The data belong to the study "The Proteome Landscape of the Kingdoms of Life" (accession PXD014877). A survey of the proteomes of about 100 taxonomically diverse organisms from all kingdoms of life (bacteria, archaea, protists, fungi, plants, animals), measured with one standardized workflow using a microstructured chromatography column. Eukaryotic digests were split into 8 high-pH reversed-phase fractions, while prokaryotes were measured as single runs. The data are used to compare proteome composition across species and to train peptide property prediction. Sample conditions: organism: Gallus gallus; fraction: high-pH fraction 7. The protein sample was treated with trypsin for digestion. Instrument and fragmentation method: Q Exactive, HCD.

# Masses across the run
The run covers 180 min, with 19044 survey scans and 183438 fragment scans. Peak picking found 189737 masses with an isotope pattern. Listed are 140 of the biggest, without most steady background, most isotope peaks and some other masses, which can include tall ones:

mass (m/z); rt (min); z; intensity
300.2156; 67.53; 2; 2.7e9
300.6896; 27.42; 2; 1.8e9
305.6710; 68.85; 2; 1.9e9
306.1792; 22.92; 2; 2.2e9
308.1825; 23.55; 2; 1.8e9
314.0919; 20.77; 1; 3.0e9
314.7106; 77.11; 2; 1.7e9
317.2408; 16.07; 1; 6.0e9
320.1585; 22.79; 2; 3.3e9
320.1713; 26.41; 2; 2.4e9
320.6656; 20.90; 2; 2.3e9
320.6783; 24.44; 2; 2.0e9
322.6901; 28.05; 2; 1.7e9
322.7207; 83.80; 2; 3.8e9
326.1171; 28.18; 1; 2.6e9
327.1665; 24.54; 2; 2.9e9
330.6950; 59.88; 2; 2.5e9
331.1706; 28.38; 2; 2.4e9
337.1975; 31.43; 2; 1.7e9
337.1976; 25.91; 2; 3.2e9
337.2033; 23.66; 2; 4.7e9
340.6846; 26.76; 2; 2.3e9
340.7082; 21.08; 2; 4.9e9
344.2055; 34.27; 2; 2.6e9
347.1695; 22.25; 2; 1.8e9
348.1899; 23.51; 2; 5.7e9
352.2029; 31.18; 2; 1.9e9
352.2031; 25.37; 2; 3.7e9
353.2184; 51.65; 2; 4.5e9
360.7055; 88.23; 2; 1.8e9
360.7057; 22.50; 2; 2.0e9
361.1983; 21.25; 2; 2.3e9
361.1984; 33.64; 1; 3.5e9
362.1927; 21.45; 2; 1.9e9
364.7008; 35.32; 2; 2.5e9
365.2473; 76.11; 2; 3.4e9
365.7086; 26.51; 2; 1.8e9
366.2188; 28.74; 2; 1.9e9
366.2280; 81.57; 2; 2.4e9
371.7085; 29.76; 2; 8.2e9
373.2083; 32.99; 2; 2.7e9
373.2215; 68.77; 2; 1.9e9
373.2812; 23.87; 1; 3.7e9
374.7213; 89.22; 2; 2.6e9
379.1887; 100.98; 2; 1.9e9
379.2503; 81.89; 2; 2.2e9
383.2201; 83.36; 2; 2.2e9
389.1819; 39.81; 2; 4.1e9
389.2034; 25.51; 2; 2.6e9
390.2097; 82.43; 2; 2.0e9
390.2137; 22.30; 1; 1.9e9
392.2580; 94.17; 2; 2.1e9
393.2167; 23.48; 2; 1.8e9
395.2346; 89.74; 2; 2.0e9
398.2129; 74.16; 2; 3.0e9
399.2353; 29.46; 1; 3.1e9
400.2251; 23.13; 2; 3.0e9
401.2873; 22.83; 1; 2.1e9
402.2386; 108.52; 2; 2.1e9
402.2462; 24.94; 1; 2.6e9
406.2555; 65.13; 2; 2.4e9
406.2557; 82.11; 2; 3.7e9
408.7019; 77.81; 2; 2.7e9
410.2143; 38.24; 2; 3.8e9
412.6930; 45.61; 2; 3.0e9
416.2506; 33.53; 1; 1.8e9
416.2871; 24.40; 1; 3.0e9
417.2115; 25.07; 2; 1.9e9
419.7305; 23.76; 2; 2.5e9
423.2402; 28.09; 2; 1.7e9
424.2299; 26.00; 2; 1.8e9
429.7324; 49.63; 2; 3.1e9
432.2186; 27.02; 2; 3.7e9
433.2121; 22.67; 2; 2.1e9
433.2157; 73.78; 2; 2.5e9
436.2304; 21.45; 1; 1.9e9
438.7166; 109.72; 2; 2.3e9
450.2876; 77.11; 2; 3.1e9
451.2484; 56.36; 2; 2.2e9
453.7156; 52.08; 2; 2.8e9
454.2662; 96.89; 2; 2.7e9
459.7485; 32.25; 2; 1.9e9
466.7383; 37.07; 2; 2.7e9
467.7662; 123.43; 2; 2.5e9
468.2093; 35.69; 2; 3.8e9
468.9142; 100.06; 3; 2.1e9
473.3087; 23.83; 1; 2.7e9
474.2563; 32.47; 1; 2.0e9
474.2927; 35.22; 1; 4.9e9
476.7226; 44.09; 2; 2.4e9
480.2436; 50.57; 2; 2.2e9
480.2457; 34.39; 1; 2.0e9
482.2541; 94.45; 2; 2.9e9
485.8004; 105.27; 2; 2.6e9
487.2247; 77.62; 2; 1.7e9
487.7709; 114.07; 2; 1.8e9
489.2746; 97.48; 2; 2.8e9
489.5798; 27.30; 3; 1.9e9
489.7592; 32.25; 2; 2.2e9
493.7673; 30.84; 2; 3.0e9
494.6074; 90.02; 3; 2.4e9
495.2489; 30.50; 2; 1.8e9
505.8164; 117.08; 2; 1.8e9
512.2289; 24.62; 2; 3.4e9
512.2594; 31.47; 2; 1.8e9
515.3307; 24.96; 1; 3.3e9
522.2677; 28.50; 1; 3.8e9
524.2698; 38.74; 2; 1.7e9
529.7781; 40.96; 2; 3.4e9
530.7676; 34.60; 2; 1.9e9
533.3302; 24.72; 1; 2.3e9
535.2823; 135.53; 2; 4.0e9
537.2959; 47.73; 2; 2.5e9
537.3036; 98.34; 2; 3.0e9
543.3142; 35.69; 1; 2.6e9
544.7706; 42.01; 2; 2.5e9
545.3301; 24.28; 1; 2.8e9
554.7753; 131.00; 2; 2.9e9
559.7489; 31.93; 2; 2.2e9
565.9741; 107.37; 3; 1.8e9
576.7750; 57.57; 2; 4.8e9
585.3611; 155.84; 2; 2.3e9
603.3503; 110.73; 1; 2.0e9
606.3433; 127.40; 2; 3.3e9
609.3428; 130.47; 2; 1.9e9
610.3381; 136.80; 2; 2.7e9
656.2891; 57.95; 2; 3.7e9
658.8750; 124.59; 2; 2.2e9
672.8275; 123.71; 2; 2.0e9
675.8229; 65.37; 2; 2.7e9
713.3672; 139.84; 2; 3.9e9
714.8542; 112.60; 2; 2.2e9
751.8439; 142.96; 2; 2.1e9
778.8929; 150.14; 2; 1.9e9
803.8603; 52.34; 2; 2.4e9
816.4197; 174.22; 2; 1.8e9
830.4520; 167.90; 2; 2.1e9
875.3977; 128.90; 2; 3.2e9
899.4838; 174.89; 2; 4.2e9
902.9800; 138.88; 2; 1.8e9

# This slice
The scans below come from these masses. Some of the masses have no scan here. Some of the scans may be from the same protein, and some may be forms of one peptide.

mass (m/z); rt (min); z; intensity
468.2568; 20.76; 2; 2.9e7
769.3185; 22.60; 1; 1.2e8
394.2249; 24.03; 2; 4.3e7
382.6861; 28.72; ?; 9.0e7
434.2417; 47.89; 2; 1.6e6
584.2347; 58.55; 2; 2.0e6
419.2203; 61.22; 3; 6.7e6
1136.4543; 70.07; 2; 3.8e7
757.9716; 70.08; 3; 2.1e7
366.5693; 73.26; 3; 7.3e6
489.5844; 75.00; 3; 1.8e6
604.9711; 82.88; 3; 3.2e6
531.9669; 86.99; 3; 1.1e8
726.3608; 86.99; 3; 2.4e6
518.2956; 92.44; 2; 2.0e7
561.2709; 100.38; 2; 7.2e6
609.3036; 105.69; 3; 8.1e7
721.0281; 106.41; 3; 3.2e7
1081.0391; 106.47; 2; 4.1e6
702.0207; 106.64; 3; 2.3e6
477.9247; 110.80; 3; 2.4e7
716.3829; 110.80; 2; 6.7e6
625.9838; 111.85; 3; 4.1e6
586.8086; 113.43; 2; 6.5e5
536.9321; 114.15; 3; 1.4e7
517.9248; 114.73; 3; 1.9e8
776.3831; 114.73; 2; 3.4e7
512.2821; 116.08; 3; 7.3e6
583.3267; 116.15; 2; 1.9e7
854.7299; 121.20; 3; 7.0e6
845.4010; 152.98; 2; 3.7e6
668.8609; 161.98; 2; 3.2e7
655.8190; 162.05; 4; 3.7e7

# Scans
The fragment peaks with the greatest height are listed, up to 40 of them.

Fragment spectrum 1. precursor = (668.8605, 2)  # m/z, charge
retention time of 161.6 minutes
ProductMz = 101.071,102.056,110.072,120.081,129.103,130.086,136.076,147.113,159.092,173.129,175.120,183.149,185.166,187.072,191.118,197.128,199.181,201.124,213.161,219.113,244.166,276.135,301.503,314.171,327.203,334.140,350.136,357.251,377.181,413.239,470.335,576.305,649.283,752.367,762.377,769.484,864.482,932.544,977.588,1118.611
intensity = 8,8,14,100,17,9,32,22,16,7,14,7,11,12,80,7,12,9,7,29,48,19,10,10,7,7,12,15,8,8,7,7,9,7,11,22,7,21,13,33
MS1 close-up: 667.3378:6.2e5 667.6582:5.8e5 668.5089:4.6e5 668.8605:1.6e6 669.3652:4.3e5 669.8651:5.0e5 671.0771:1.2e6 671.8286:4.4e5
Candidate sequences:
* AFGEYVAEILPK (0.99)
Protein: NADH dehydrogenase [ubiquinone] iron-sulfur protein 3, mitochondrial (NDUFS3, A0A8V1A222)
Ions assigned:
* 102.056 = imm E
* 120.081 = imm F
* 129.103 = y_1-H2O
* 130.086 = y_1-NH3
* 136.076 = imm Y
* 147.113 = y_1
* 187.072 = GE internal
* 191.118 = a_2
* 219.113 = b_2
* 244.166 = y_2
* 276.135 = b_3
* 314.171 = AEI internal
* 334.140 = FGE internal
* 350.136 = GEY internal
* 357.251 = y_3
* 413.239 = VAEI internal
* 470.335 = y_4
* 769.484 = y_7
* 932.544 = y_8
* 1118.611 = y_10

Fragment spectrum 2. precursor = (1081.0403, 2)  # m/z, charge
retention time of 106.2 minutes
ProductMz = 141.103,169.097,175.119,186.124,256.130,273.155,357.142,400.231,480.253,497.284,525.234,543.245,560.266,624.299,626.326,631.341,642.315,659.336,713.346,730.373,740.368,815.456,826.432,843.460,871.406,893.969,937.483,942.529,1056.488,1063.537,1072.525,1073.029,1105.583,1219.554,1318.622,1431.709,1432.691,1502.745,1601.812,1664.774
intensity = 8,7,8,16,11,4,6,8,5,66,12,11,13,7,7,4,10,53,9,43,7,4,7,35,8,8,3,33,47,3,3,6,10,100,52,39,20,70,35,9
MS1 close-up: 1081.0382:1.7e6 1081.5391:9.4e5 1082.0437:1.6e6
Candidate sequences:
* DATSK(cam)VALVYGQMNEPPGAR (0.90)
Protein: ATP synthase F(1) complex catalytic subunit beta, mitochondrial (ATP5F1B, Q5ZLC5)
Ions assigned:
* 175.119 = y_1
* 273.155 = SK(cam) internal
* 357.142 = b_4-H2O
* 400.231 = y_4
* 480.253 = y_5-NH3
* 497.284 = y_5
* 543.245 = b_5-NH3
* 560.266 = b_5
* 626.326 = y_6
* 631.341 = a_6
* 642.315 = b_6-NH3
* 659.336 = b_6
* 713.346 = b_7-NH3
* 730.373 = b_7
* 740.368 = y_7
* 826.432 = b_8-NH3
* 843.460 = b_8
* 871.406 = y_8
* 893.969 = y_16++
* 937.483 = y_17++
* 942.529 = b_9
* 1056.488 = y_10
* 1072.525 = precursor-NH3++
* 1073.029 = precursor-NH3++ isotope
* 1105.583 = b_10
* 1219.554 = y_11
* 1318.622 = y_12
* 1431.709 = y_13
* 1502.745 = y_14
* 1601.812 = y_15

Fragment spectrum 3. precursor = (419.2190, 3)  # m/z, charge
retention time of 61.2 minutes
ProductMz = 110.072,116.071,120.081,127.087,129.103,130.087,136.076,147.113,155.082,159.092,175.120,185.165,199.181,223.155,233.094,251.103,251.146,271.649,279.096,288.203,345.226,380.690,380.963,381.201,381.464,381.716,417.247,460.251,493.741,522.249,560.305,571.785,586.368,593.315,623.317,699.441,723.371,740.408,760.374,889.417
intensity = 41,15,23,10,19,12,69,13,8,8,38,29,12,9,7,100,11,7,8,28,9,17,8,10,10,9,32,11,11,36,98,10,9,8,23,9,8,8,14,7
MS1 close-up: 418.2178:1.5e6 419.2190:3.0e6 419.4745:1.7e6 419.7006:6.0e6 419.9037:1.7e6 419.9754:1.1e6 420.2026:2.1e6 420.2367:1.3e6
Candidate sequences:
* IVGPEHYDVAR (0.99)
Protein: ATP synthase F(1) complex catalytic subunit beta, mitochondrial (ATP5F1B, Q5ZLC5)
Ions assigned:
* 110.072 = imm H
* 136.076 = imm Y
* 175.120 = y_1
* 185.165 = a_2
* 345.226 = y_3
* 380.690 = y_6++
* 460.251 = y_4
* 493.741 = y_8++
* 522.249 = y_9++
* 571.785 = y_10++
* 623.317 = y_5
* 760.374 = y_6
* 889.417 = y_7

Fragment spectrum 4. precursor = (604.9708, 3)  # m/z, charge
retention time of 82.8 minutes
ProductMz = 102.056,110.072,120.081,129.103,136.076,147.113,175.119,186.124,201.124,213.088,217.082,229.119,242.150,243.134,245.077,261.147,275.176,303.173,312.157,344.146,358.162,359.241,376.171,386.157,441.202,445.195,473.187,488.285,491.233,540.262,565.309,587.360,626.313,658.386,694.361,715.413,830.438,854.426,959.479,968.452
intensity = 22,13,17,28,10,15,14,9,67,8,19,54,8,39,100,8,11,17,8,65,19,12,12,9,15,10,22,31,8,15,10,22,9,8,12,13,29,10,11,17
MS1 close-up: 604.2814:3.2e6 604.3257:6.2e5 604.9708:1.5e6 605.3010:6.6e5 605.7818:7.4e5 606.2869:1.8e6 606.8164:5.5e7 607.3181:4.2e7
Candidate sequences:
* GKPDVEVEEN(deam)GAVEIAR (0.99)
Protein: Protein kinase cAMP-dependent type II regulatory subunit beta (PRKAR2B, A0A8V0XVM7)
Ions assigned:
* 102.056 = imm E
* 175.119 = y_1
* 186.124 = b_2
* 312.157 = PDV internal
* 344.146 = DVE internal
* 358.162 = EVE internal
* 359.241 = y_3
* 441.202 = PDVE internal
* 473.187 = VEEN(deam) internal
* 488.285 = y_4
* 587.360 = y_5
* 626.313 = b_6
* 658.386 = y_6
* 715.413 = y_7
* 830.438 = y_8
* 854.426 = b_8
* 959.479 = y_9

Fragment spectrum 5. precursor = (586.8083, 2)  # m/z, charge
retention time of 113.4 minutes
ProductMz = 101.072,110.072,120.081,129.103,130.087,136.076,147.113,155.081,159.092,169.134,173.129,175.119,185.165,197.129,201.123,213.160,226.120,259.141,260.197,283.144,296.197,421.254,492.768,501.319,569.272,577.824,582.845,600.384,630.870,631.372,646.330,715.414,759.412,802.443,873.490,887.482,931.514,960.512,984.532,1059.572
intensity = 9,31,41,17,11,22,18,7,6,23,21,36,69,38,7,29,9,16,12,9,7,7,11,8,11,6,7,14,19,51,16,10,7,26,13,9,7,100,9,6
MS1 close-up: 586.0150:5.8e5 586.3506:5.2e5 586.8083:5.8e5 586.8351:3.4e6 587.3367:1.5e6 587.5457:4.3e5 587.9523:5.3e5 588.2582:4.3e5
Candidate sequences:
* TSPGAIWGLDR (0.60)
* TSPGALWGLDR (0.20)
* anything else (0.20)
These differ only by I and L, which have the same mass.
Protein: Protein kinase cAMP-dependent type II regulatory subunit beta (PRKAR2B, A0A8V0XVM7), if the peptide is right
Ions assigned for the leading candidate:
* 159.092 = imm W
* 175.119 = y_1
* 492.768 = y_9++
* 646.330 = y_5
* 759.412 = y_6
* 887.482 = y_8
* 984.532 = y_9

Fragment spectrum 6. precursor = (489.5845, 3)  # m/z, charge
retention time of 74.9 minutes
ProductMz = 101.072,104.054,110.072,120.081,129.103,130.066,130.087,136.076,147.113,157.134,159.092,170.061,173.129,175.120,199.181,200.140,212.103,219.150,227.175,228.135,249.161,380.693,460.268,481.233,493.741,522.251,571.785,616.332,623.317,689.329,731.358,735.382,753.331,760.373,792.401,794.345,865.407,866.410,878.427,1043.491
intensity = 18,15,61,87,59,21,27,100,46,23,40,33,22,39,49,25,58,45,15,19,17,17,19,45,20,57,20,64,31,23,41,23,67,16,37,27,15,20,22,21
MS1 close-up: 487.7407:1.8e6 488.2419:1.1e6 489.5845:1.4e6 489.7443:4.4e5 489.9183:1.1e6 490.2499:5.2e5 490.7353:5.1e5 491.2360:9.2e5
Relative to scan 3, the neutral mass is about 211.10 Da heavier. Recurring here: that scan's y_1, y_5, y_6, y_6++, y_8++, y_9++ and y_10++.
Candidate sequences:
* PNIVGPEHYDVAR (0.99)
Protein: ATP synthase F(1) complex catalytic subunit beta, mitochondrial (ATP5F1B, Q5ZLC5)
Ions assigned:
* 110.072 = imm H
* 136.076 = imm Y
* 175.120 = y_1
* 212.103 = b_2
* 380.693 = y_6++
* 493.741 = y_8++
* 522.251 = y_9++
* 571.785 = y_10++
* 623.317 = y_5
* 760.373 = y_6
* 1043.491 = y_9

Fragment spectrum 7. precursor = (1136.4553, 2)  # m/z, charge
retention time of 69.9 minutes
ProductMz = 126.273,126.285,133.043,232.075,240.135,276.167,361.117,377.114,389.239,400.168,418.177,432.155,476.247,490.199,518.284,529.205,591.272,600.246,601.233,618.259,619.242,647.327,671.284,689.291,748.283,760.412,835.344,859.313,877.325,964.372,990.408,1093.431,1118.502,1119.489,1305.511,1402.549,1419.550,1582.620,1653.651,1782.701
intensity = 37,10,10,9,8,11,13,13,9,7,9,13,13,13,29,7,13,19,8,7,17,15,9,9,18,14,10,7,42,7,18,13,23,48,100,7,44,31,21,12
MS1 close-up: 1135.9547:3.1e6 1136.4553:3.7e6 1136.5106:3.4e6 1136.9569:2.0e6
Candidate sequences:
* ASVC(cam)AEAYNPDEEEDDAETR at M+1 (0.99)
Protein: Protein kinase cAMP-dependent type II regulatory subunit beta (PRKAR2B, A0A8V0XVM7)
Ions assigned:
* 133.043 = imm C(cam)
* 232.075 = C(cam)A internal
* 240.135 = b_3-H2O
* 276.167 = y_2
* 361.117 = C(cam)AE internal
* 400.168 = b_4-H2O
* 418.177 = b_4
* 432.155 = C(cam)AEA internal
* 476.247 = y_4
* 591.272 = y_5
* 600.246 = b_6-H2O
* 618.259 = b_6
* 671.284 = b_7-H2O
* 689.291 = b_7
* 835.344 = y_7
* 1093.431 = y_9
* 1305.511 = y_11
* 1419.550 = y_12
* 1582.620 = y_13
* 1653.651 = y_14
* 1782.701 = y_15

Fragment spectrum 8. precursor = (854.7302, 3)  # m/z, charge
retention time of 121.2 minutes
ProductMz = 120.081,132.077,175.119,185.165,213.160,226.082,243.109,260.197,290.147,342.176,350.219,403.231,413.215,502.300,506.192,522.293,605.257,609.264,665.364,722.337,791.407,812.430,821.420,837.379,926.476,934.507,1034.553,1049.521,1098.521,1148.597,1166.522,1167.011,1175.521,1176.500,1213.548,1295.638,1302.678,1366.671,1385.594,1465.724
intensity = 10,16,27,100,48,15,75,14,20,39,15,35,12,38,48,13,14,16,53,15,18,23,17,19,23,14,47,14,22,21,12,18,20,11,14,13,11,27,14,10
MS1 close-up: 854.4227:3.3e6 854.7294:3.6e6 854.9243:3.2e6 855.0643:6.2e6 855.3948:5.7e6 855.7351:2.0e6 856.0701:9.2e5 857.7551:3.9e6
Candidate sequences:
* LVEGGEHVIDQGDDGDNFYVIDR (0.99)
Protein: Protein kinase cAMP-dependent type II regulatory subunit beta (PRKAR2B, A0A8V0XVM7)
Ions assigned:
* 120.081 = imm F
* 175.119 = y_1
* 185.165 = a_2
* 213.160 = b_2
* 290.147 = y_2
* 350.219 = HVI internal
* 403.231 = y_3
* 502.300 = y_4
* 665.364 = y_5
* 722.337 = b_7
* 812.430 = y_6
* 821.420 = b_8
* 926.476 = y_7
* 934.507 = b_9
* 1049.521 = b_10
* 1098.521 = y_9
* 1166.522 = y_21-H2O++
* 1167.011 = y_21-NH3++
* 1175.521 = y_21++
* 1213.548 = y_10
* 1385.594 = y_12

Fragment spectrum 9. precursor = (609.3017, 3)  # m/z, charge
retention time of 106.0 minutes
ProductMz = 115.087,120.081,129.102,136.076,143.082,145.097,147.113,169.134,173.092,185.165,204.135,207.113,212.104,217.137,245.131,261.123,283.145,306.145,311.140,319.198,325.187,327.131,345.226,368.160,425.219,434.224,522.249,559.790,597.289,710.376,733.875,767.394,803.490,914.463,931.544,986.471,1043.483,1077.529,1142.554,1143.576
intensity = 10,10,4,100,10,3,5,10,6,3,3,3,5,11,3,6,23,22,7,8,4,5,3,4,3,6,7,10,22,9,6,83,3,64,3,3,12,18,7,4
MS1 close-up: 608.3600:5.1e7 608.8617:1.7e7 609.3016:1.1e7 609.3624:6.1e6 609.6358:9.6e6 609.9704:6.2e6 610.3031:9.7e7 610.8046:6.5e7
Candidate sequences:
* IMDPNIVGPEHYDVAR (0.90)
Protein: ATP synthase F(1) complex catalytic subunit beta, mitochondrial (ATP5F1B, Q5ZLC5)
Ions assigned:
* 136.076 = imm Y
* 217.137 = a_2
* 245.131 = b_2
* 325.187 = PNI internal
* 327.131 = DPN internal
* 345.226 = y_3
* 522.249 = y_9++
* 733.875 = y_13++
* 986.471 = y_8
* 1043.483 = y_9
* 1142.554 = y_10

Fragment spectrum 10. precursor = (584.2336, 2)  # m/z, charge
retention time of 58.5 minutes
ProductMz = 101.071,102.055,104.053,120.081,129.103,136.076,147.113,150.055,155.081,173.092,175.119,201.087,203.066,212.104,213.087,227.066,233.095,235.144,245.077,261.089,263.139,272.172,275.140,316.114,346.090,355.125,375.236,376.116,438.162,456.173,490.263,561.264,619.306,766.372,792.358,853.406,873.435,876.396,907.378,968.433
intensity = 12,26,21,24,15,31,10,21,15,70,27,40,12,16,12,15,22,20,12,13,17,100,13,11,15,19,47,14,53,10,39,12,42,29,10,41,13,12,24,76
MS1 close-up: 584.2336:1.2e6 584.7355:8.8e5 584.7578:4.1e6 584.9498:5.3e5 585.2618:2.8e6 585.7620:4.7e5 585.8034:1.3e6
Candidate sequences:
* MEDFEEDPR (0.95)
Protein: WD repeat-containing protein 13 (wdr13, Q502L6, Danio rerio)
Ions assigned:
* 102.055 = imm E
* 104.053 = imm M
* 120.081 = imm F
* 175.119 = y_1
* 233.095 = a_2
* 261.089 = b_2
* 272.172 = y_2
* 376.116 = b_3
* 792.358 = y_6
* 907.378 = y_7

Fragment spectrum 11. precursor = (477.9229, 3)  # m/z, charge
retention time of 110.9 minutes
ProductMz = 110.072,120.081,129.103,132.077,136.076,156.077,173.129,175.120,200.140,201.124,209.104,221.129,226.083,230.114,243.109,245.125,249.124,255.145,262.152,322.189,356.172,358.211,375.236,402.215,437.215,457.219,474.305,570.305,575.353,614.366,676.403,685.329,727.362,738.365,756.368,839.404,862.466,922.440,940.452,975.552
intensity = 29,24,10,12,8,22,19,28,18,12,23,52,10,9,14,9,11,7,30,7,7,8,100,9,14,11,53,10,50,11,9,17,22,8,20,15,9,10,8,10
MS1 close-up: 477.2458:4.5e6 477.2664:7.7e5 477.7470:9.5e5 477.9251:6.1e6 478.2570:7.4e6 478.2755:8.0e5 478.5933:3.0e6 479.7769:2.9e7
Candidate sequences:
* TFAHLDATTVLSR (0.99)
Protein: ATP synthase F(1) complex catalytic subunit beta, mitochondrial (ATP5F1B, Q5ZLC5) (or a close relative)
Ions assigned:
* 110.072 = imm H
* 120.081 = imm F
* 173.129 = TV-CO internal
* 175.120 = y_1
* 201.124 = TV internal
* 209.104 = AH internal
* 221.129 = a_2
* 245.125 = y_2-NH3
* 249.124 = b_2
* 262.152 = y_2
* 322.189 = AHL internal
* 356.172 = FAH internal
* 358.211 = y_3-NH3
* 375.236 = y_3
* 437.215 = AHLD internal
* 457.219 = b_4
* 474.305 = y_4
* 570.305 = b_5
* 575.353 = y_5
* 676.403 = y_6
* 685.329 = b_6
* 738.365 = b_7-H2O
* 756.368 = b_7
* 839.404 = b_8-H2O
* 862.466 = y_8
* 940.452 = b_9-H2O
* 975.552 = y_9

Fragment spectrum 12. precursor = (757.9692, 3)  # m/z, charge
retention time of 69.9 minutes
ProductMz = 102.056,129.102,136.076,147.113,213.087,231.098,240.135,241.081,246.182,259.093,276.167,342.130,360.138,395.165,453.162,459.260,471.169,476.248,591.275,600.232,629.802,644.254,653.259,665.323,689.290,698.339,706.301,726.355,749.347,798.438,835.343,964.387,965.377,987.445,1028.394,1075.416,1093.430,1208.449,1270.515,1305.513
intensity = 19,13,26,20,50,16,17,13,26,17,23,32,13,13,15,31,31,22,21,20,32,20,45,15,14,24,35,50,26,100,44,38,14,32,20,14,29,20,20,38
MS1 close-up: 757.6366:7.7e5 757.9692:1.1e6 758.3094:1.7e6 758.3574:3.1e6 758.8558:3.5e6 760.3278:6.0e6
Candidate sequences:
* ASVC(cam)AEAYNPDEEEDDAETR at M+1 (0.75)
* ASVC(cam)AEAYN(deam)PDEEEDDAETR (0.25)
A deamidated peptide is hard to tell from a heavier isotope of the unmodified one.
Protein: Protein kinase cAMP-dependent type II regulatory subunit beta (PRKAR2B, A0A8V0XVM7)
Ions assigned for the leading candidate:
* 102.056 = imm E
* 136.076 = imm Y
* 240.135 = b_3-H2O
* 276.167 = y_2
* 342.130 = PDE internal
* 471.169 = PDEE internal
* 476.248 = y_4
* 591.275 = y_5
* 644.254 = y_11-H2O++
* 653.259 = y_11++
* 689.290 = b_7
* 706.301 = y_6
* 835.343 = y_7
* 964.387 = y_8
* 1075.416 = y_9-H2O
* 1093.430 = y_9
* 1208.449 = y_10
* 1305.513 = y_11

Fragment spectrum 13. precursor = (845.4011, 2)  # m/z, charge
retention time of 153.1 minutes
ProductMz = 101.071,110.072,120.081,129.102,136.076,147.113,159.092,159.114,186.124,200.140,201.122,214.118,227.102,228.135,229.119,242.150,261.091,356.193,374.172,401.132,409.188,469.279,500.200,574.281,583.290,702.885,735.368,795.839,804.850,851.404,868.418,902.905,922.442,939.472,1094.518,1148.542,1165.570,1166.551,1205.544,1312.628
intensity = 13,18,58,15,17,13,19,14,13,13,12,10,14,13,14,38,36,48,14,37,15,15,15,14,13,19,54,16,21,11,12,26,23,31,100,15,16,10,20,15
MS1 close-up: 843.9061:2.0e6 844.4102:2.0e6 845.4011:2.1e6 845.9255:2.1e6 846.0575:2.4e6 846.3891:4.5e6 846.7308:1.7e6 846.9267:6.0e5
Candidate sequences:
* QFAAIHAEAPEFVEM (0.55)
* anything else (0.45)
Protein: ATP synthase F(1) complex catalytic subunit beta, mitochondrial (ATP5F1B, Q5ZLC5), if the peptide is right
Ions assigned:
* 101.071 = a_1
* 110.072 = imm H
* 120.081 = imm F
* 261.091 = y_2-H2O
* 374.172 = PEF internal
* 409.188 = HAEA internal
* 574.281 = b_11-H2O++
* 583.290 = b_11++
* 851.404 = b_8-NH3
* 868.418 = b_8
* 922.442 = b_9-NH3
* 939.472 = b_9
* 1148.542 = b_11-NH3
* 1165.570 = b_11
* 1312.628 = b_12

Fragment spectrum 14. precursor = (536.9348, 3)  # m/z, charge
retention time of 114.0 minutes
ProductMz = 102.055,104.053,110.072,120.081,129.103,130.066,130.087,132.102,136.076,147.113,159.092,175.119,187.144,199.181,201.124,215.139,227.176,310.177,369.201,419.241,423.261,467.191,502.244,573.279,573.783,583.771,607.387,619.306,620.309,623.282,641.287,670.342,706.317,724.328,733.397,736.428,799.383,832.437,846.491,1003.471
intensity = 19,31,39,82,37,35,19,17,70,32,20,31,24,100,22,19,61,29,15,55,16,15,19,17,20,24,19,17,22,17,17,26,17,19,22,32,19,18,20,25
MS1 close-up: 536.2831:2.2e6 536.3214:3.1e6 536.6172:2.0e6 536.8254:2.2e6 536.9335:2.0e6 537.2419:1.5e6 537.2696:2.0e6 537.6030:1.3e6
Candidate sequences:
* ESHTSVTMEALLYK (0.90)
Ions assigned:
* 102.055 = a_1
* 104.053 = imm M
* 110.072 = imm H
* 129.103 = y_1-H2O
* 130.087 = y_1-NH3
* 136.076 = imm Y
* 147.113 = y_1
* 310.177 = y_2
* 423.261 = y_3
* 607.387 = y_5
* 623.282 = b_6-H2O
* 641.287 = b_6
* 724.328 = b_7-H2O
* 736.428 = y_6

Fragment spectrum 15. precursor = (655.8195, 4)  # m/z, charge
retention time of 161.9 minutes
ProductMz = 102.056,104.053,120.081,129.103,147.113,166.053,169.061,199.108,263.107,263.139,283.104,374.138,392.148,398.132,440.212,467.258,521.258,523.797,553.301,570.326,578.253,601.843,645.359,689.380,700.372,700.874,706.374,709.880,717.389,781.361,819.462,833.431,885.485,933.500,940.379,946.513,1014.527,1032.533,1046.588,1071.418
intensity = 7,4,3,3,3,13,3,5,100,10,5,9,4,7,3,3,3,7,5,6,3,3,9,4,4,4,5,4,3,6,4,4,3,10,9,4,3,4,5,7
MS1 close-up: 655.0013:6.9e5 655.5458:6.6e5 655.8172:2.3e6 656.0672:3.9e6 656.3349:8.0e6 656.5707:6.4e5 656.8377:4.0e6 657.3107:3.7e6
Candidate sequences:
* EGNDLYHEMIESGVINLK(cam)DATSK (0.40)
* anything else (0.60)
Protein: ATP synthase F(1) complex catalytic subunit beta, mitochondrial (ATP5F1B, Q5ZLC5), if the peptide is right
Ions assigned:
* 102.056 = a_1
* 104.053 = imm M
* 129.103 = y_1-H2O
* 147.113 = y_1
* 169.061 = b_2-H2O
* 283.104 = b_3-H2O
* 398.132 = b_4-H2O
* 467.258 = y_8++
* 521.258 = y_5
* 523.797 = y_9++
* 601.843 = y_11++
* 645.359 = y_12++
* 700.874 = y_13-H2O++
* 706.374 = y_6
* 709.880 = y_13++
* 819.462 = y_7
* 933.500 = y_8
* 940.379 = b_8-H2O
* 1046.588 = y_9
* 1071.418 = b_9-H2O

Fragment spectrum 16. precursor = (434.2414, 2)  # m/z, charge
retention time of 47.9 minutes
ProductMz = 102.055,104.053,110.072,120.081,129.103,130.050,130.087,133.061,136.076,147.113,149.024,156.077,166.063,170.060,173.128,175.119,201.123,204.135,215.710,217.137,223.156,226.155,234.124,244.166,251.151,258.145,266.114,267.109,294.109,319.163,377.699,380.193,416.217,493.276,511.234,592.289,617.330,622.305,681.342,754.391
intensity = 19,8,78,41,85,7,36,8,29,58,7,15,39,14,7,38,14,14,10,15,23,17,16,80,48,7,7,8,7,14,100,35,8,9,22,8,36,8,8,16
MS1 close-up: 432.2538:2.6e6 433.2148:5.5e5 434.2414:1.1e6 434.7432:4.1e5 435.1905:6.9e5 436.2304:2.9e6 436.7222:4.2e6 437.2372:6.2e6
Candidate sequences:
* IHELMPK (0.99)
Protein: Mesencephalic astrocyte derived neurotrophic factor (MANF, E1C9J2)
Ions assigned:
* 102.055 = imm E
* 104.053 = imm M
* 110.072 = imm H
* 129.103 = y_1-H2O
* 130.087 = y_1-NH3
* 147.113 = y_1
* 223.156 = a_2
* 226.155 = y_2-H2O
* 244.166 = y_2
* 251.151 = b_2
* 267.109 = HE internal
* 377.699 = y_6++
* 380.193 = b_3
* 493.276 = b_4
* 511.234 = HELM internal
* 617.330 = y_5
* 754.391 = y_6

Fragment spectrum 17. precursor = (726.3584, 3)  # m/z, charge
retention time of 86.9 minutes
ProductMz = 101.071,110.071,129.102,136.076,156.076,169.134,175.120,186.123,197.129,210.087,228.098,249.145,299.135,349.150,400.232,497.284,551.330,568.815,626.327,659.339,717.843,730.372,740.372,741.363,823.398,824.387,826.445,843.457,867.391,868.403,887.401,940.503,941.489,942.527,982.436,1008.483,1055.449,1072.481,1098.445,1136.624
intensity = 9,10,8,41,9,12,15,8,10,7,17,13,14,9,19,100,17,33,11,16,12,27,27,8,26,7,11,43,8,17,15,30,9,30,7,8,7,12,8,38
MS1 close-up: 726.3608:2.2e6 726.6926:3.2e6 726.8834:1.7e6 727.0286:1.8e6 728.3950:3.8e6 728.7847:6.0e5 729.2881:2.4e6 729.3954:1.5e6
Compared with scan 2, this peptide measures about 15.99 Da heavier. The peaks in common include that scan's b_7, b_8, b_9, y_1, y_4, y_5, y_6 and y_7. Moved by the same mass: scan 2's y_8 to 887.401, y_10 to 1072.481.
Candidate sequences:
* DATSK(cam)VALVYGQM(ox)NEPPGAR (0.60)
* (cam)-DATSKVALVYGQM(ox)NEPPGAR (0.10)
* anything else (0.30)
Too few site-determining ions to place the modification firmly.
Protein: ATP synthase F(1) complex catalytic subunit beta, mitochondrial (ATP5F1B, Q5ZLC5), if the peptide is right
Ions assigned for the leading candidate:
* 101.071 = imm Q
* 136.076 = imm Y
* 175.120 = y_1
* 249.145 = y_5++
* 349.150 = YGQ internal
* 400.232 = y_4
* 497.284 = y_5
* 626.327 = y_6
* 659.339 = b_6
* 730.372 = b_7
* 740.372 = y_7
* 826.445 = b_8-NH3
* 843.457 = b_8
* 887.401 = y_8
* 942.527 = b_9
* 1008.483 = y_10-CH4SO
* 1055.449 = y_10-NH3
* 1072.481 = y_10

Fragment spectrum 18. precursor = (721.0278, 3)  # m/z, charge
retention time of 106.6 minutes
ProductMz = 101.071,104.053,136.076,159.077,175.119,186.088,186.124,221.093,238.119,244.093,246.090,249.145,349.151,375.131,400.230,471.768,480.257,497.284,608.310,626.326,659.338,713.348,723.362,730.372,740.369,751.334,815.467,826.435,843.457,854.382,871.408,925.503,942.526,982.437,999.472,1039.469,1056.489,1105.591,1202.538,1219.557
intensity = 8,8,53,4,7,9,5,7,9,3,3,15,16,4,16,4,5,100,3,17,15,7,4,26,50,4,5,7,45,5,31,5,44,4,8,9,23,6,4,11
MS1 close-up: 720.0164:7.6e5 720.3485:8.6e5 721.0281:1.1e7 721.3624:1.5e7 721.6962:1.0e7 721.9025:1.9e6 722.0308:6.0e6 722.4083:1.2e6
Candidate sequences:
* (cam)-DATSKVALVYGQMNEPPGAR (0.45)
* DATSK(cam)VALVYGQMNEPPGAR (0.15)
* D(cam)ATSKVALVYGQMNEPPGAR (0.10)
* anything else (0.30)
Too few site-determining ions to place the modification firmly.
Protein: ATP synthase F(1) complex catalytic subunit beta, mitochondrial (ATP5F1B, Q5ZLC5), if the peptide is right
Ions assigned for the leading candidate:
* 101.071 = imm Q
* 104.053 = imm M
* 136.076 = imm Y
* 175.119 = y_1
* 186.088 = GQ internal
* 221.093 = YG internal
* 244.093 = b_2
* 246.090 = MN internal
* 249.145 = y_5++
* 349.151 = YGQ internal
* 375.131 = MNE internal
* 400.230 = y_4
* 471.768 = b_9++
* 480.257 = y_5-NH3
* 497.284 = y_5
* 608.310 = y_6-H2O
* 626.326 = y_6
* 659.338 = b_6
* 713.348 = b_7-NH3
* 730.372 = b_7
* 740.369 = y_7
* 815.467 = a_8
* 826.435 = b_8-NH3
* 843.457 = b_8
* 854.382 = y_8-NH3
* 871.408 = y_8
* 925.503 = b_9-NH3
* 942.526 = b_9
* 982.437 = y_9-NH3
* 999.472 = y_9
* 1039.469 = y_10-NH3
* 1056.489 = y_10
* 1105.591 = b_10
* 1219.557 = y_11

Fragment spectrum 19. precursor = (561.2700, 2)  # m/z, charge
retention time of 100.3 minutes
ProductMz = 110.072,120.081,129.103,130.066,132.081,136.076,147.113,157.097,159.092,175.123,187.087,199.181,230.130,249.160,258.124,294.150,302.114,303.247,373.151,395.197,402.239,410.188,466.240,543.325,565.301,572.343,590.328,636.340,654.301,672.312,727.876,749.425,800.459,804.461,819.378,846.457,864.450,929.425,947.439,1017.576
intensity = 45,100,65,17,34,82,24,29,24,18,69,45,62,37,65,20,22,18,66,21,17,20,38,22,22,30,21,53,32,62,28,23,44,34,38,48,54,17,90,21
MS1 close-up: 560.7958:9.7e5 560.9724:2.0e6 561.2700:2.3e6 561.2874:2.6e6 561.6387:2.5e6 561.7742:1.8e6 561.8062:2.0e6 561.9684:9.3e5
Candidate sequences:
* AHGGYSVFAGVG (0.70)
* anything else (0.30)
Protein: ATP synthase F(1) complex catalytic subunit beta, mitochondrial (ATP5F1B, Q5ZLC5) (or a close relative), if the peptide is right
Ions assigned:
* 110.072 = imm H
* 120.081 = imm F
* 136.076 = imm Y
* 157.097 = y_2-H2O
* 410.188 = b_8++
* 636.340 = y_7
* 654.301 = b_7-H2O
* 672.312 = b_7
* 819.378 = b_8
* 929.425 = b_10-H2O
* 947.439 = b_10

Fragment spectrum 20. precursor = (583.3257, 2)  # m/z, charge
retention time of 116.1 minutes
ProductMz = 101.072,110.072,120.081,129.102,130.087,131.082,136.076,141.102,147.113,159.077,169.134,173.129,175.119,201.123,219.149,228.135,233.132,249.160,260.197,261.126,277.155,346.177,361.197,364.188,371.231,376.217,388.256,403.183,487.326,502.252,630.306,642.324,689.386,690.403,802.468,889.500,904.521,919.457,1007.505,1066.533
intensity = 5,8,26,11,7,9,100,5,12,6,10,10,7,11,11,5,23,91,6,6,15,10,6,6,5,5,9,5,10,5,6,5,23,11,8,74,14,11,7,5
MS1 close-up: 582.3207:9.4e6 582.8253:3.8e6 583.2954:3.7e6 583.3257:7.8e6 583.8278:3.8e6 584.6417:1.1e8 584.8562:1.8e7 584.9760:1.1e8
Candidate sequences:
* YISISDVQIK (0.99)
Protein: Striatin interacting protein 2 (STRIP2, A0A8V0XUS8)
Ions assigned:
* 101.072 = imm Q
* 129.102 = y_1-H2O
* 130.087 = y_1-NH3
* 136.076 = imm Y
* 147.113 = y_1
* 173.129 = IS-CO internal
* 201.123 = IS internal
* 228.135 = VQ internal
* 249.160 = a_2
* 260.197 = y_2
* 277.155 = b_2
* 346.177 = b_3-H2O
* 364.188 = b_3
* 371.231 = y_3-NH3
* 388.256 = y_3
* 403.183 = SISD internal
* 487.326 = y_4
* 689.386 = y_6
* 802.468 = y_7
* 889.500 = y_8

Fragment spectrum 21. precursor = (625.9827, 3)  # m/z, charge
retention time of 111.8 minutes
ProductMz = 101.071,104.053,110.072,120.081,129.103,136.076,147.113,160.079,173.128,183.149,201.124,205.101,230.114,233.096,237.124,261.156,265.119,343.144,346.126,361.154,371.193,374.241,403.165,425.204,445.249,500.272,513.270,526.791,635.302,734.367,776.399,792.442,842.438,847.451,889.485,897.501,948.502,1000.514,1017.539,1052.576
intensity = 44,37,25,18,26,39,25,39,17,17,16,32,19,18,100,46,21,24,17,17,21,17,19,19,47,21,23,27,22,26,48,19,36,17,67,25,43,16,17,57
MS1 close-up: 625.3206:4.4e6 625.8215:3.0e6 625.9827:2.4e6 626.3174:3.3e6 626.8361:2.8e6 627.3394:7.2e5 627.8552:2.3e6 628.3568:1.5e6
Candidate sequences:
* TYTDELTPIDSAVSVHK (0.90)
Protein: NADH dehydrogenase [ubiquinone] iron-sulfur protein 3, mitochondrial (NDUFS3, A0A8V1A222)
Ions assigned:
* 110.072 = imm H
* 129.103 = y_1-H2O
* 136.076 = imm Y
* 147.113 = y_1
* 237.124 = a_2
* 265.119 = b_2
* 346.126 = TDE internal
* 526.791 = y_10++
* 842.438 = y_8
* 1052.576 = y_10

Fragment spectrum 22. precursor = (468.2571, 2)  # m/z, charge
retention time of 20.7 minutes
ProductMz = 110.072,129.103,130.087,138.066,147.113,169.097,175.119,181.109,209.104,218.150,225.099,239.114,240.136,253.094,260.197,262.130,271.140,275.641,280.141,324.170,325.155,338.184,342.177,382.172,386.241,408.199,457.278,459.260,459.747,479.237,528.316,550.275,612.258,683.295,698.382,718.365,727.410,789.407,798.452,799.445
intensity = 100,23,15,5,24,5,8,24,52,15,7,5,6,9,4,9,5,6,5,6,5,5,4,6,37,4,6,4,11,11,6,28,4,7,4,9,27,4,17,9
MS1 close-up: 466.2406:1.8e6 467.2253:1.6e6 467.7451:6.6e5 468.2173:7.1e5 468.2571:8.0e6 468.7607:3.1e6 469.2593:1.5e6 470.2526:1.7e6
Candidate sequences:
* HAAQAAPAAK (0.99)
Protein: ATP synthase F(1) complex catalytic subunit beta, mitochondrial (ATP5F1B, Q5ZLC5)
Ions assigned:
* 110.072 = imm H
* 129.103 = y_1-H2O
* 130.087 = y_1-NH3
* 147.113 = y_1
* 169.097 = AP internal
* 181.109 = a_2
* 209.104 = b_2
* 218.150 = y_2
* 240.136 = AAP internal
* 262.130 = b_3-H2O
* 271.140 = AAQ internal
* 275.641 = b_6++
* 280.141 = b_3
* 324.170 = b_7++
* 342.177 = AAQA internal
* 386.241 = y_4
* 408.199 = b_4
* 457.278 = y_5
* 459.747 = precursor-NH3++
* 479.237 = b_5
* 528.316 = y_6
* 550.275 = b_6
* 718.365 = b_8
* 727.410 = y_8
* 789.407 = b_9
* 798.452 = y_9

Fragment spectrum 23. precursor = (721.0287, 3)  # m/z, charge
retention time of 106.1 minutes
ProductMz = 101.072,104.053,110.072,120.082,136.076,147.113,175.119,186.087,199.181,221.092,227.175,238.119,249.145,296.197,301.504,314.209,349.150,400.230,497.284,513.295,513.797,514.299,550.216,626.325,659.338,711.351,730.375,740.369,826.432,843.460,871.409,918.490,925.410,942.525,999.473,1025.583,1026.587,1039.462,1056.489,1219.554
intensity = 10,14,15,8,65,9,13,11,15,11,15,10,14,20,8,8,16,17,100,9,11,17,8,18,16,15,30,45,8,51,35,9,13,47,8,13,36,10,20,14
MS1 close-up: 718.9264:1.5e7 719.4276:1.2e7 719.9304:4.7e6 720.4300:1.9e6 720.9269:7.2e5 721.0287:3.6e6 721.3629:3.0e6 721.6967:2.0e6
Same neutral mass as scan 2, in a different charge state and at about the same time. Recurring here: that scan's y_1, y_4, y_5, y_6, y_7, y_8, y_10 and y_11.
Candidate sequences:
* DATSK(cam)VALVYGQMNEPPGAR (0.60)
* (cam)-DATSKVALVYGQMNEPPGAR (0.05)
* anything else (0.35)
Too few site-determining ions to place the modification firmly.
Protein: ATP synthase F(1) complex catalytic subunit beta, mitochondrial (ATP5F1B, Q5ZLC5), if the peptide is right
Ions assigned for the leading candidate:
* 101.072 = imm Q
* 104.053 = imm M
* 136.076 = imm Y
* 175.119 = y_1
* 186.087 = GQ internal
* 221.092 = YG internal
* 249.145 = y_5++
* 349.150 = YGQ internal
* 400.230 = y_4
* 497.284 = y_5
* 626.325 = y_6
* 659.338 = b_6
* 730.375 = b_7
* 740.369 = y_7
* 826.432 = b_8-NH3
* 843.460 = b_8
* 871.409 = y_8
* 942.525 = b_9
* 999.473 = y_9
* 1039.462 = y_10-NH3
* 1056.489 = y_10
* 1219.554 = y_11

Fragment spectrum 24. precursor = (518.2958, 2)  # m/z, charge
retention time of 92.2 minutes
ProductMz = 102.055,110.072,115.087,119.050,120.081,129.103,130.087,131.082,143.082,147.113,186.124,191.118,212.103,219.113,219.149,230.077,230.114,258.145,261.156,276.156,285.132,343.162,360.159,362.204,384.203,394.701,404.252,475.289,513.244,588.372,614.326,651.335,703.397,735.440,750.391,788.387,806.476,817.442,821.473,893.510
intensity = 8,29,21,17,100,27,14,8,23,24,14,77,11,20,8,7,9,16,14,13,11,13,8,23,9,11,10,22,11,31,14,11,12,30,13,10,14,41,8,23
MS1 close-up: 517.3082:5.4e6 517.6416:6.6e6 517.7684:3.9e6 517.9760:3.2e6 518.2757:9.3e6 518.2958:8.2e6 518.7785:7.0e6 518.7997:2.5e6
Candidate sequences:
* AASAFALGTVK (0.98)
Protein: Protein kinase cAMP-dependent type II regulatory subunit beta (PRKAR2B, A0A8V0XVM7)
Ions assigned:
* 115.087 = a_2
* 120.081 = imm F
* 129.103 = y_1-H2O
* 130.087 = y_1-NH3
* 143.082 = b_2
* 147.113 = y_1
* 191.118 = AF-CO internal
* 212.103 = b_3-H2O
* 219.113 = AF internal
* 230.114 = b_3
* 258.145 = GTV internal
* 404.252 = y_4
* 588.372 = y_6
* 614.326 = b_7-H2O
* 735.440 = y_7
* 806.476 = y_8
* 893.510 = y_9

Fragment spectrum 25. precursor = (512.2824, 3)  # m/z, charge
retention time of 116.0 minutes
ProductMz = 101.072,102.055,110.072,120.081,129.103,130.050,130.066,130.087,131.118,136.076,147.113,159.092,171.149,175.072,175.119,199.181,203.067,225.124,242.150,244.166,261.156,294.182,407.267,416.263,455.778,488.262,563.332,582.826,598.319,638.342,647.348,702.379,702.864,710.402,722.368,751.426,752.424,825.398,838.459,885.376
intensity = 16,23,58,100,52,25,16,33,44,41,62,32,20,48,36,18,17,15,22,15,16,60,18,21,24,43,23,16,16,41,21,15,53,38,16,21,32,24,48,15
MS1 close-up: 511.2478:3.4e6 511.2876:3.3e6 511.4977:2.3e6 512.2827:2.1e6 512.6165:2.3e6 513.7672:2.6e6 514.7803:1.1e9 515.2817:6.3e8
Candidate sequences:
* LQEAC(cam)K(cam)DILLFK (0.35)
* anything else (0.65)
Protein: Protein kinase cAMP-dependent type II regulatory subunit beta (PRKAR2B, A0A8V0XVM7) (or a close relative), if the peptide is right
Ions assigned:
* 101.072 = imm Q
* 102.055 = imm E
* 120.081 = imm F
* 129.103 = y_1-H2O
* 130.087 = y_1-NH3
* 147.113 = y_1
* 225.124 = b_2-NH3
* 242.150 = b_2
* 294.182 = y_2
* 407.267 = y_3
* 582.826 = y_9++
* 638.342 = y_10-H2O++
* 647.348 = y_10++
* 702.864 = y_11-NH3++
* 885.376 = b_7-NH3

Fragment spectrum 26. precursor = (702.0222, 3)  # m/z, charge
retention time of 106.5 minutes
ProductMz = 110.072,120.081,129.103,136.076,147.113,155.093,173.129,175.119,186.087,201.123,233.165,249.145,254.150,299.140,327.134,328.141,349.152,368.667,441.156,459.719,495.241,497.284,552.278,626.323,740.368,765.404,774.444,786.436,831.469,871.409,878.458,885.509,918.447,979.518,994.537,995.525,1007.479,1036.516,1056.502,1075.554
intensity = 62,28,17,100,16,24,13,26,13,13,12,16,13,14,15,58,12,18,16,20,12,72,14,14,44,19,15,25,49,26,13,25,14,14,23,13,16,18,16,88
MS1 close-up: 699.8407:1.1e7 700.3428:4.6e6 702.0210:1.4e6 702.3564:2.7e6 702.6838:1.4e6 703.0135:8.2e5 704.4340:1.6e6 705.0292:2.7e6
Against scan 2, this peptide measures about 57.02 Da lighter. The peaks in common include that scan's y_1, y_5, y_6, y_7 and y_8. Shifted by that mass: that scan's b_8 to 786.436, b_9 to 885.509.
Candidate sequences:
* DATSKVALVYGQMNEPPGAR (0.90)
Protein: ATP synthase F(1) complex catalytic subunit beta, mitochondrial (ATP5F1B, Q5ZLC5)
Ions assigned:
* 136.076 = imm Y
* 175.119 = y_1
* 249.145 = y_5++
* 349.152 = YGQ internal
* 497.284 = y_5
* 626.323 = y_6
* 740.368 = y_7
* 786.436 = b_8
* 871.409 = y_8
* 885.509 = b_9

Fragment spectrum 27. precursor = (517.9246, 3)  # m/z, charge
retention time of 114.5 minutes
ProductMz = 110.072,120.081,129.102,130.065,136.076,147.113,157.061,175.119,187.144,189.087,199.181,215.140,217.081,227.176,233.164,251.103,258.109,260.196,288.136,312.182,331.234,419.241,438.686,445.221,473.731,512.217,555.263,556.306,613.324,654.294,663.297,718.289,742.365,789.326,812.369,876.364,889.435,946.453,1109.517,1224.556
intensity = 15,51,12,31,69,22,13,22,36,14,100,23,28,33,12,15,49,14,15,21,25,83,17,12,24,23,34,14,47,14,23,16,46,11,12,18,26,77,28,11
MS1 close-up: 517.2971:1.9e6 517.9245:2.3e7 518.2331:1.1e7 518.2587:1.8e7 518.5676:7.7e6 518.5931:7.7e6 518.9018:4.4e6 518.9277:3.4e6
Candidate sequences:
* ILTDYGFEGHPFR (0.99)
Protein: NADH dehydrogenase [ubiquinone] iron-sulfur protein 3, mitochondrial (NDUFS3, A0A8V1A222)
Ions assigned:
* 110.072 = imm H
* 120.081 = imm F
* 136.076 = imm Y
* 175.119 = y_1
* 187.144 = LT-CO internal
* 189.087 = TD-CO internal
* 199.181 = a_2
* 215.140 = LT internal
* 217.081 = TD internal
* 227.176 = b_2
* 419.241 = y_3
* 445.221 = y_7++
* 473.731 = y_8++
* 555.263 = y_9++
* 556.306 = y_4
* 613.324 = y_5
* 654.294 = y_11-H2O++
* 663.297 = y_11++
* 742.365 = y_6
* 889.435 = y_7
* 946.453 = y_8
* 1109.517 = y_9
* 1224.556 = y_10

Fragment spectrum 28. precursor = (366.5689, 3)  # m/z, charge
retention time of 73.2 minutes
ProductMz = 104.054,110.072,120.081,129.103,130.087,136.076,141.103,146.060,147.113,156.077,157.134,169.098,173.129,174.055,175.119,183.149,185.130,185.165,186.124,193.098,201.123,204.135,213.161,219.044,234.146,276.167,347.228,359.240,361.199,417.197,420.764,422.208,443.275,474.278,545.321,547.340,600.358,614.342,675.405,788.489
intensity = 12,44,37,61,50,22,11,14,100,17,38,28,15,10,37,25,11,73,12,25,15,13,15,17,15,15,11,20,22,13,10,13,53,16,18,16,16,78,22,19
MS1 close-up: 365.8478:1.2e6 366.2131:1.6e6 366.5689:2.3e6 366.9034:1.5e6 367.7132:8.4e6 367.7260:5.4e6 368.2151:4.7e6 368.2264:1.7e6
Candidate sequences:
* LVPLK(cam)ETIK (0.60)
* LVPLKE(cam)TIK (0.05)
* IVPLELKTGK (0.05)
* anything else (0.30)
Protein: ATP synthase F(1) complex catalytic subunit beta, mitochondrial (ATP5F1B, Q5ZLC5), if the peptide is right
Ions assigned for the leading candidate:
* 129.103 = y_1-H2O
* 130.087 = y_1-NH3
* 147.113 = y_1
* 185.165 = a_2
* 213.161 = b_2
* 443.275 = y_7++
* 675.405 = y_5
* 788.489 = y_6

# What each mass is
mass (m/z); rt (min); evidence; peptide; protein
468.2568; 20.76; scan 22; HAAQAAPAAK; ATP5F1B
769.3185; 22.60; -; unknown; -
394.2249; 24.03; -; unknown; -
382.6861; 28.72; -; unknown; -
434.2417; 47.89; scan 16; IHELMPK; MANF
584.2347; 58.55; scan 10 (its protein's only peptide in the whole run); MEDFEEDPR; wdr13 (rests on one peptide)
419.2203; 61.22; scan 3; IVGPEHYDVAR; ATP5F1B
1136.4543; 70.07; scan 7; ASVC(cam)AEAYNPDEEEDDAETR at M+1; PRKAR2B
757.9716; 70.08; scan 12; ASVC(cam)AEAYNPDEEEDDAETR at M+1 (uncertain); PRKAR2B
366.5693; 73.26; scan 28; LVPLK(cam)ETIK (uncertain); ATP5F1B, if the peptide is right
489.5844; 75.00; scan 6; PNIVGPEHYDVAR; ATP5F1B
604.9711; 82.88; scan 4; GKPDVEVEEN(deam)GAVEIAR; PRKAR2B
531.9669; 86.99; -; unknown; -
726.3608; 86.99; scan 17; DATSK(cam)VALVYGQM(ox)NEPPGAR (uncertain); ATP5F1B, if the peptide is right
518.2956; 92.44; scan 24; AASAFALGTVK; PRKAR2B
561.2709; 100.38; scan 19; AHGGYSVFAGVG (uncertain); ATP5F1B (or a close relative), if the peptide is right
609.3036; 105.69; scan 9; IMDPNIVGPEHYDVAR; ATP5F1B
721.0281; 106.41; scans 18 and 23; DATSK(cam)VALVYGQMNEPPGAR (uncertain); ATP5F1B, if the peptide is right
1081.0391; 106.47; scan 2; DATSK(cam)VALVYGQMNEPPGAR; ATP5F1B
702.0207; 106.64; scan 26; DATSKVALVYGQMNEPPGAR; ATP5F1B
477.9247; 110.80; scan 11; TFAHLDATTVLSR; ATP5F1B (or a close relative)
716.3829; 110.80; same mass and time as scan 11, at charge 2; TFAHLDATTVLSR; ATP5F1B (or a close relative)
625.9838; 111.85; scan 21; TYTDELTPIDSAVSVHK; NDUFS3
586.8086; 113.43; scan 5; TSPGAIWGLDR (uncertain); PRKAR2B, if the peptide is right
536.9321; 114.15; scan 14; ESHTSVTMEALLYK; -
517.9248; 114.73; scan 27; ILTDYGFEGHPFR; NDUFS3
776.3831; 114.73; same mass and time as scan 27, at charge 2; ILTDYGFEGHPFR; NDUFS3
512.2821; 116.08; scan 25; LQEAC(cam)K(cam)DILLFK (only a guess); PRKAR2B (or a close relative), if the peptide is right
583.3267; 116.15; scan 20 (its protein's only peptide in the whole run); YISISDVQIK; STRIP2 (rests on one peptide)
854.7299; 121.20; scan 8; LVEGGEHVIDQGDDGDNFYVIDR; PRKAR2B
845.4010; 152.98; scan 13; QFAAIHAEAPEFVEM (uncertain); ATP5F1B, if the peptide is right
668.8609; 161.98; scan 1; AFGEYVAEILPK; NDUFS3
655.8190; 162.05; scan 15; EGNDLYHEMIESGVINLK(cam)DATSK (only a guess); ATP5F1B, if the peptide is right

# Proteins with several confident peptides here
- Scans 1, 21 and 27: 3 peptides of NADH dehydrogenase [ubiquinone] iron-sulfur protein 3, mitochondrial (NDUFS3, A0A8V1A222). These scans cover residues 81-92, 166-182 and 208-220 of its 285 residues.
- Scans 2, 3, 6, 9, 11, 22 and 26: 6 peptides of ATP synthase F(1) complex catalytic subunit beta, mitochondrial (ATP5F1B, Q5ZLC5). These scans cover residues 51-60, 265-284, 380-392 and 412-427 of its 533 residues. 1 of the peptides could also come from a close relative. Scans 13, 15, 17, 18, 19, 23 and 28 may belong here too.
- Scans 4, 7, 8, 12 and 24: 4 peptides of Protein kinase cAMP-dependent type II regulatory subunit beta (PRKAR2B, A0A8V0XVM7). These scans cover residues 116-135, 177-199, 332-348 and 367-377 of its 423 residues. Scans 5 and 25 may belong here too.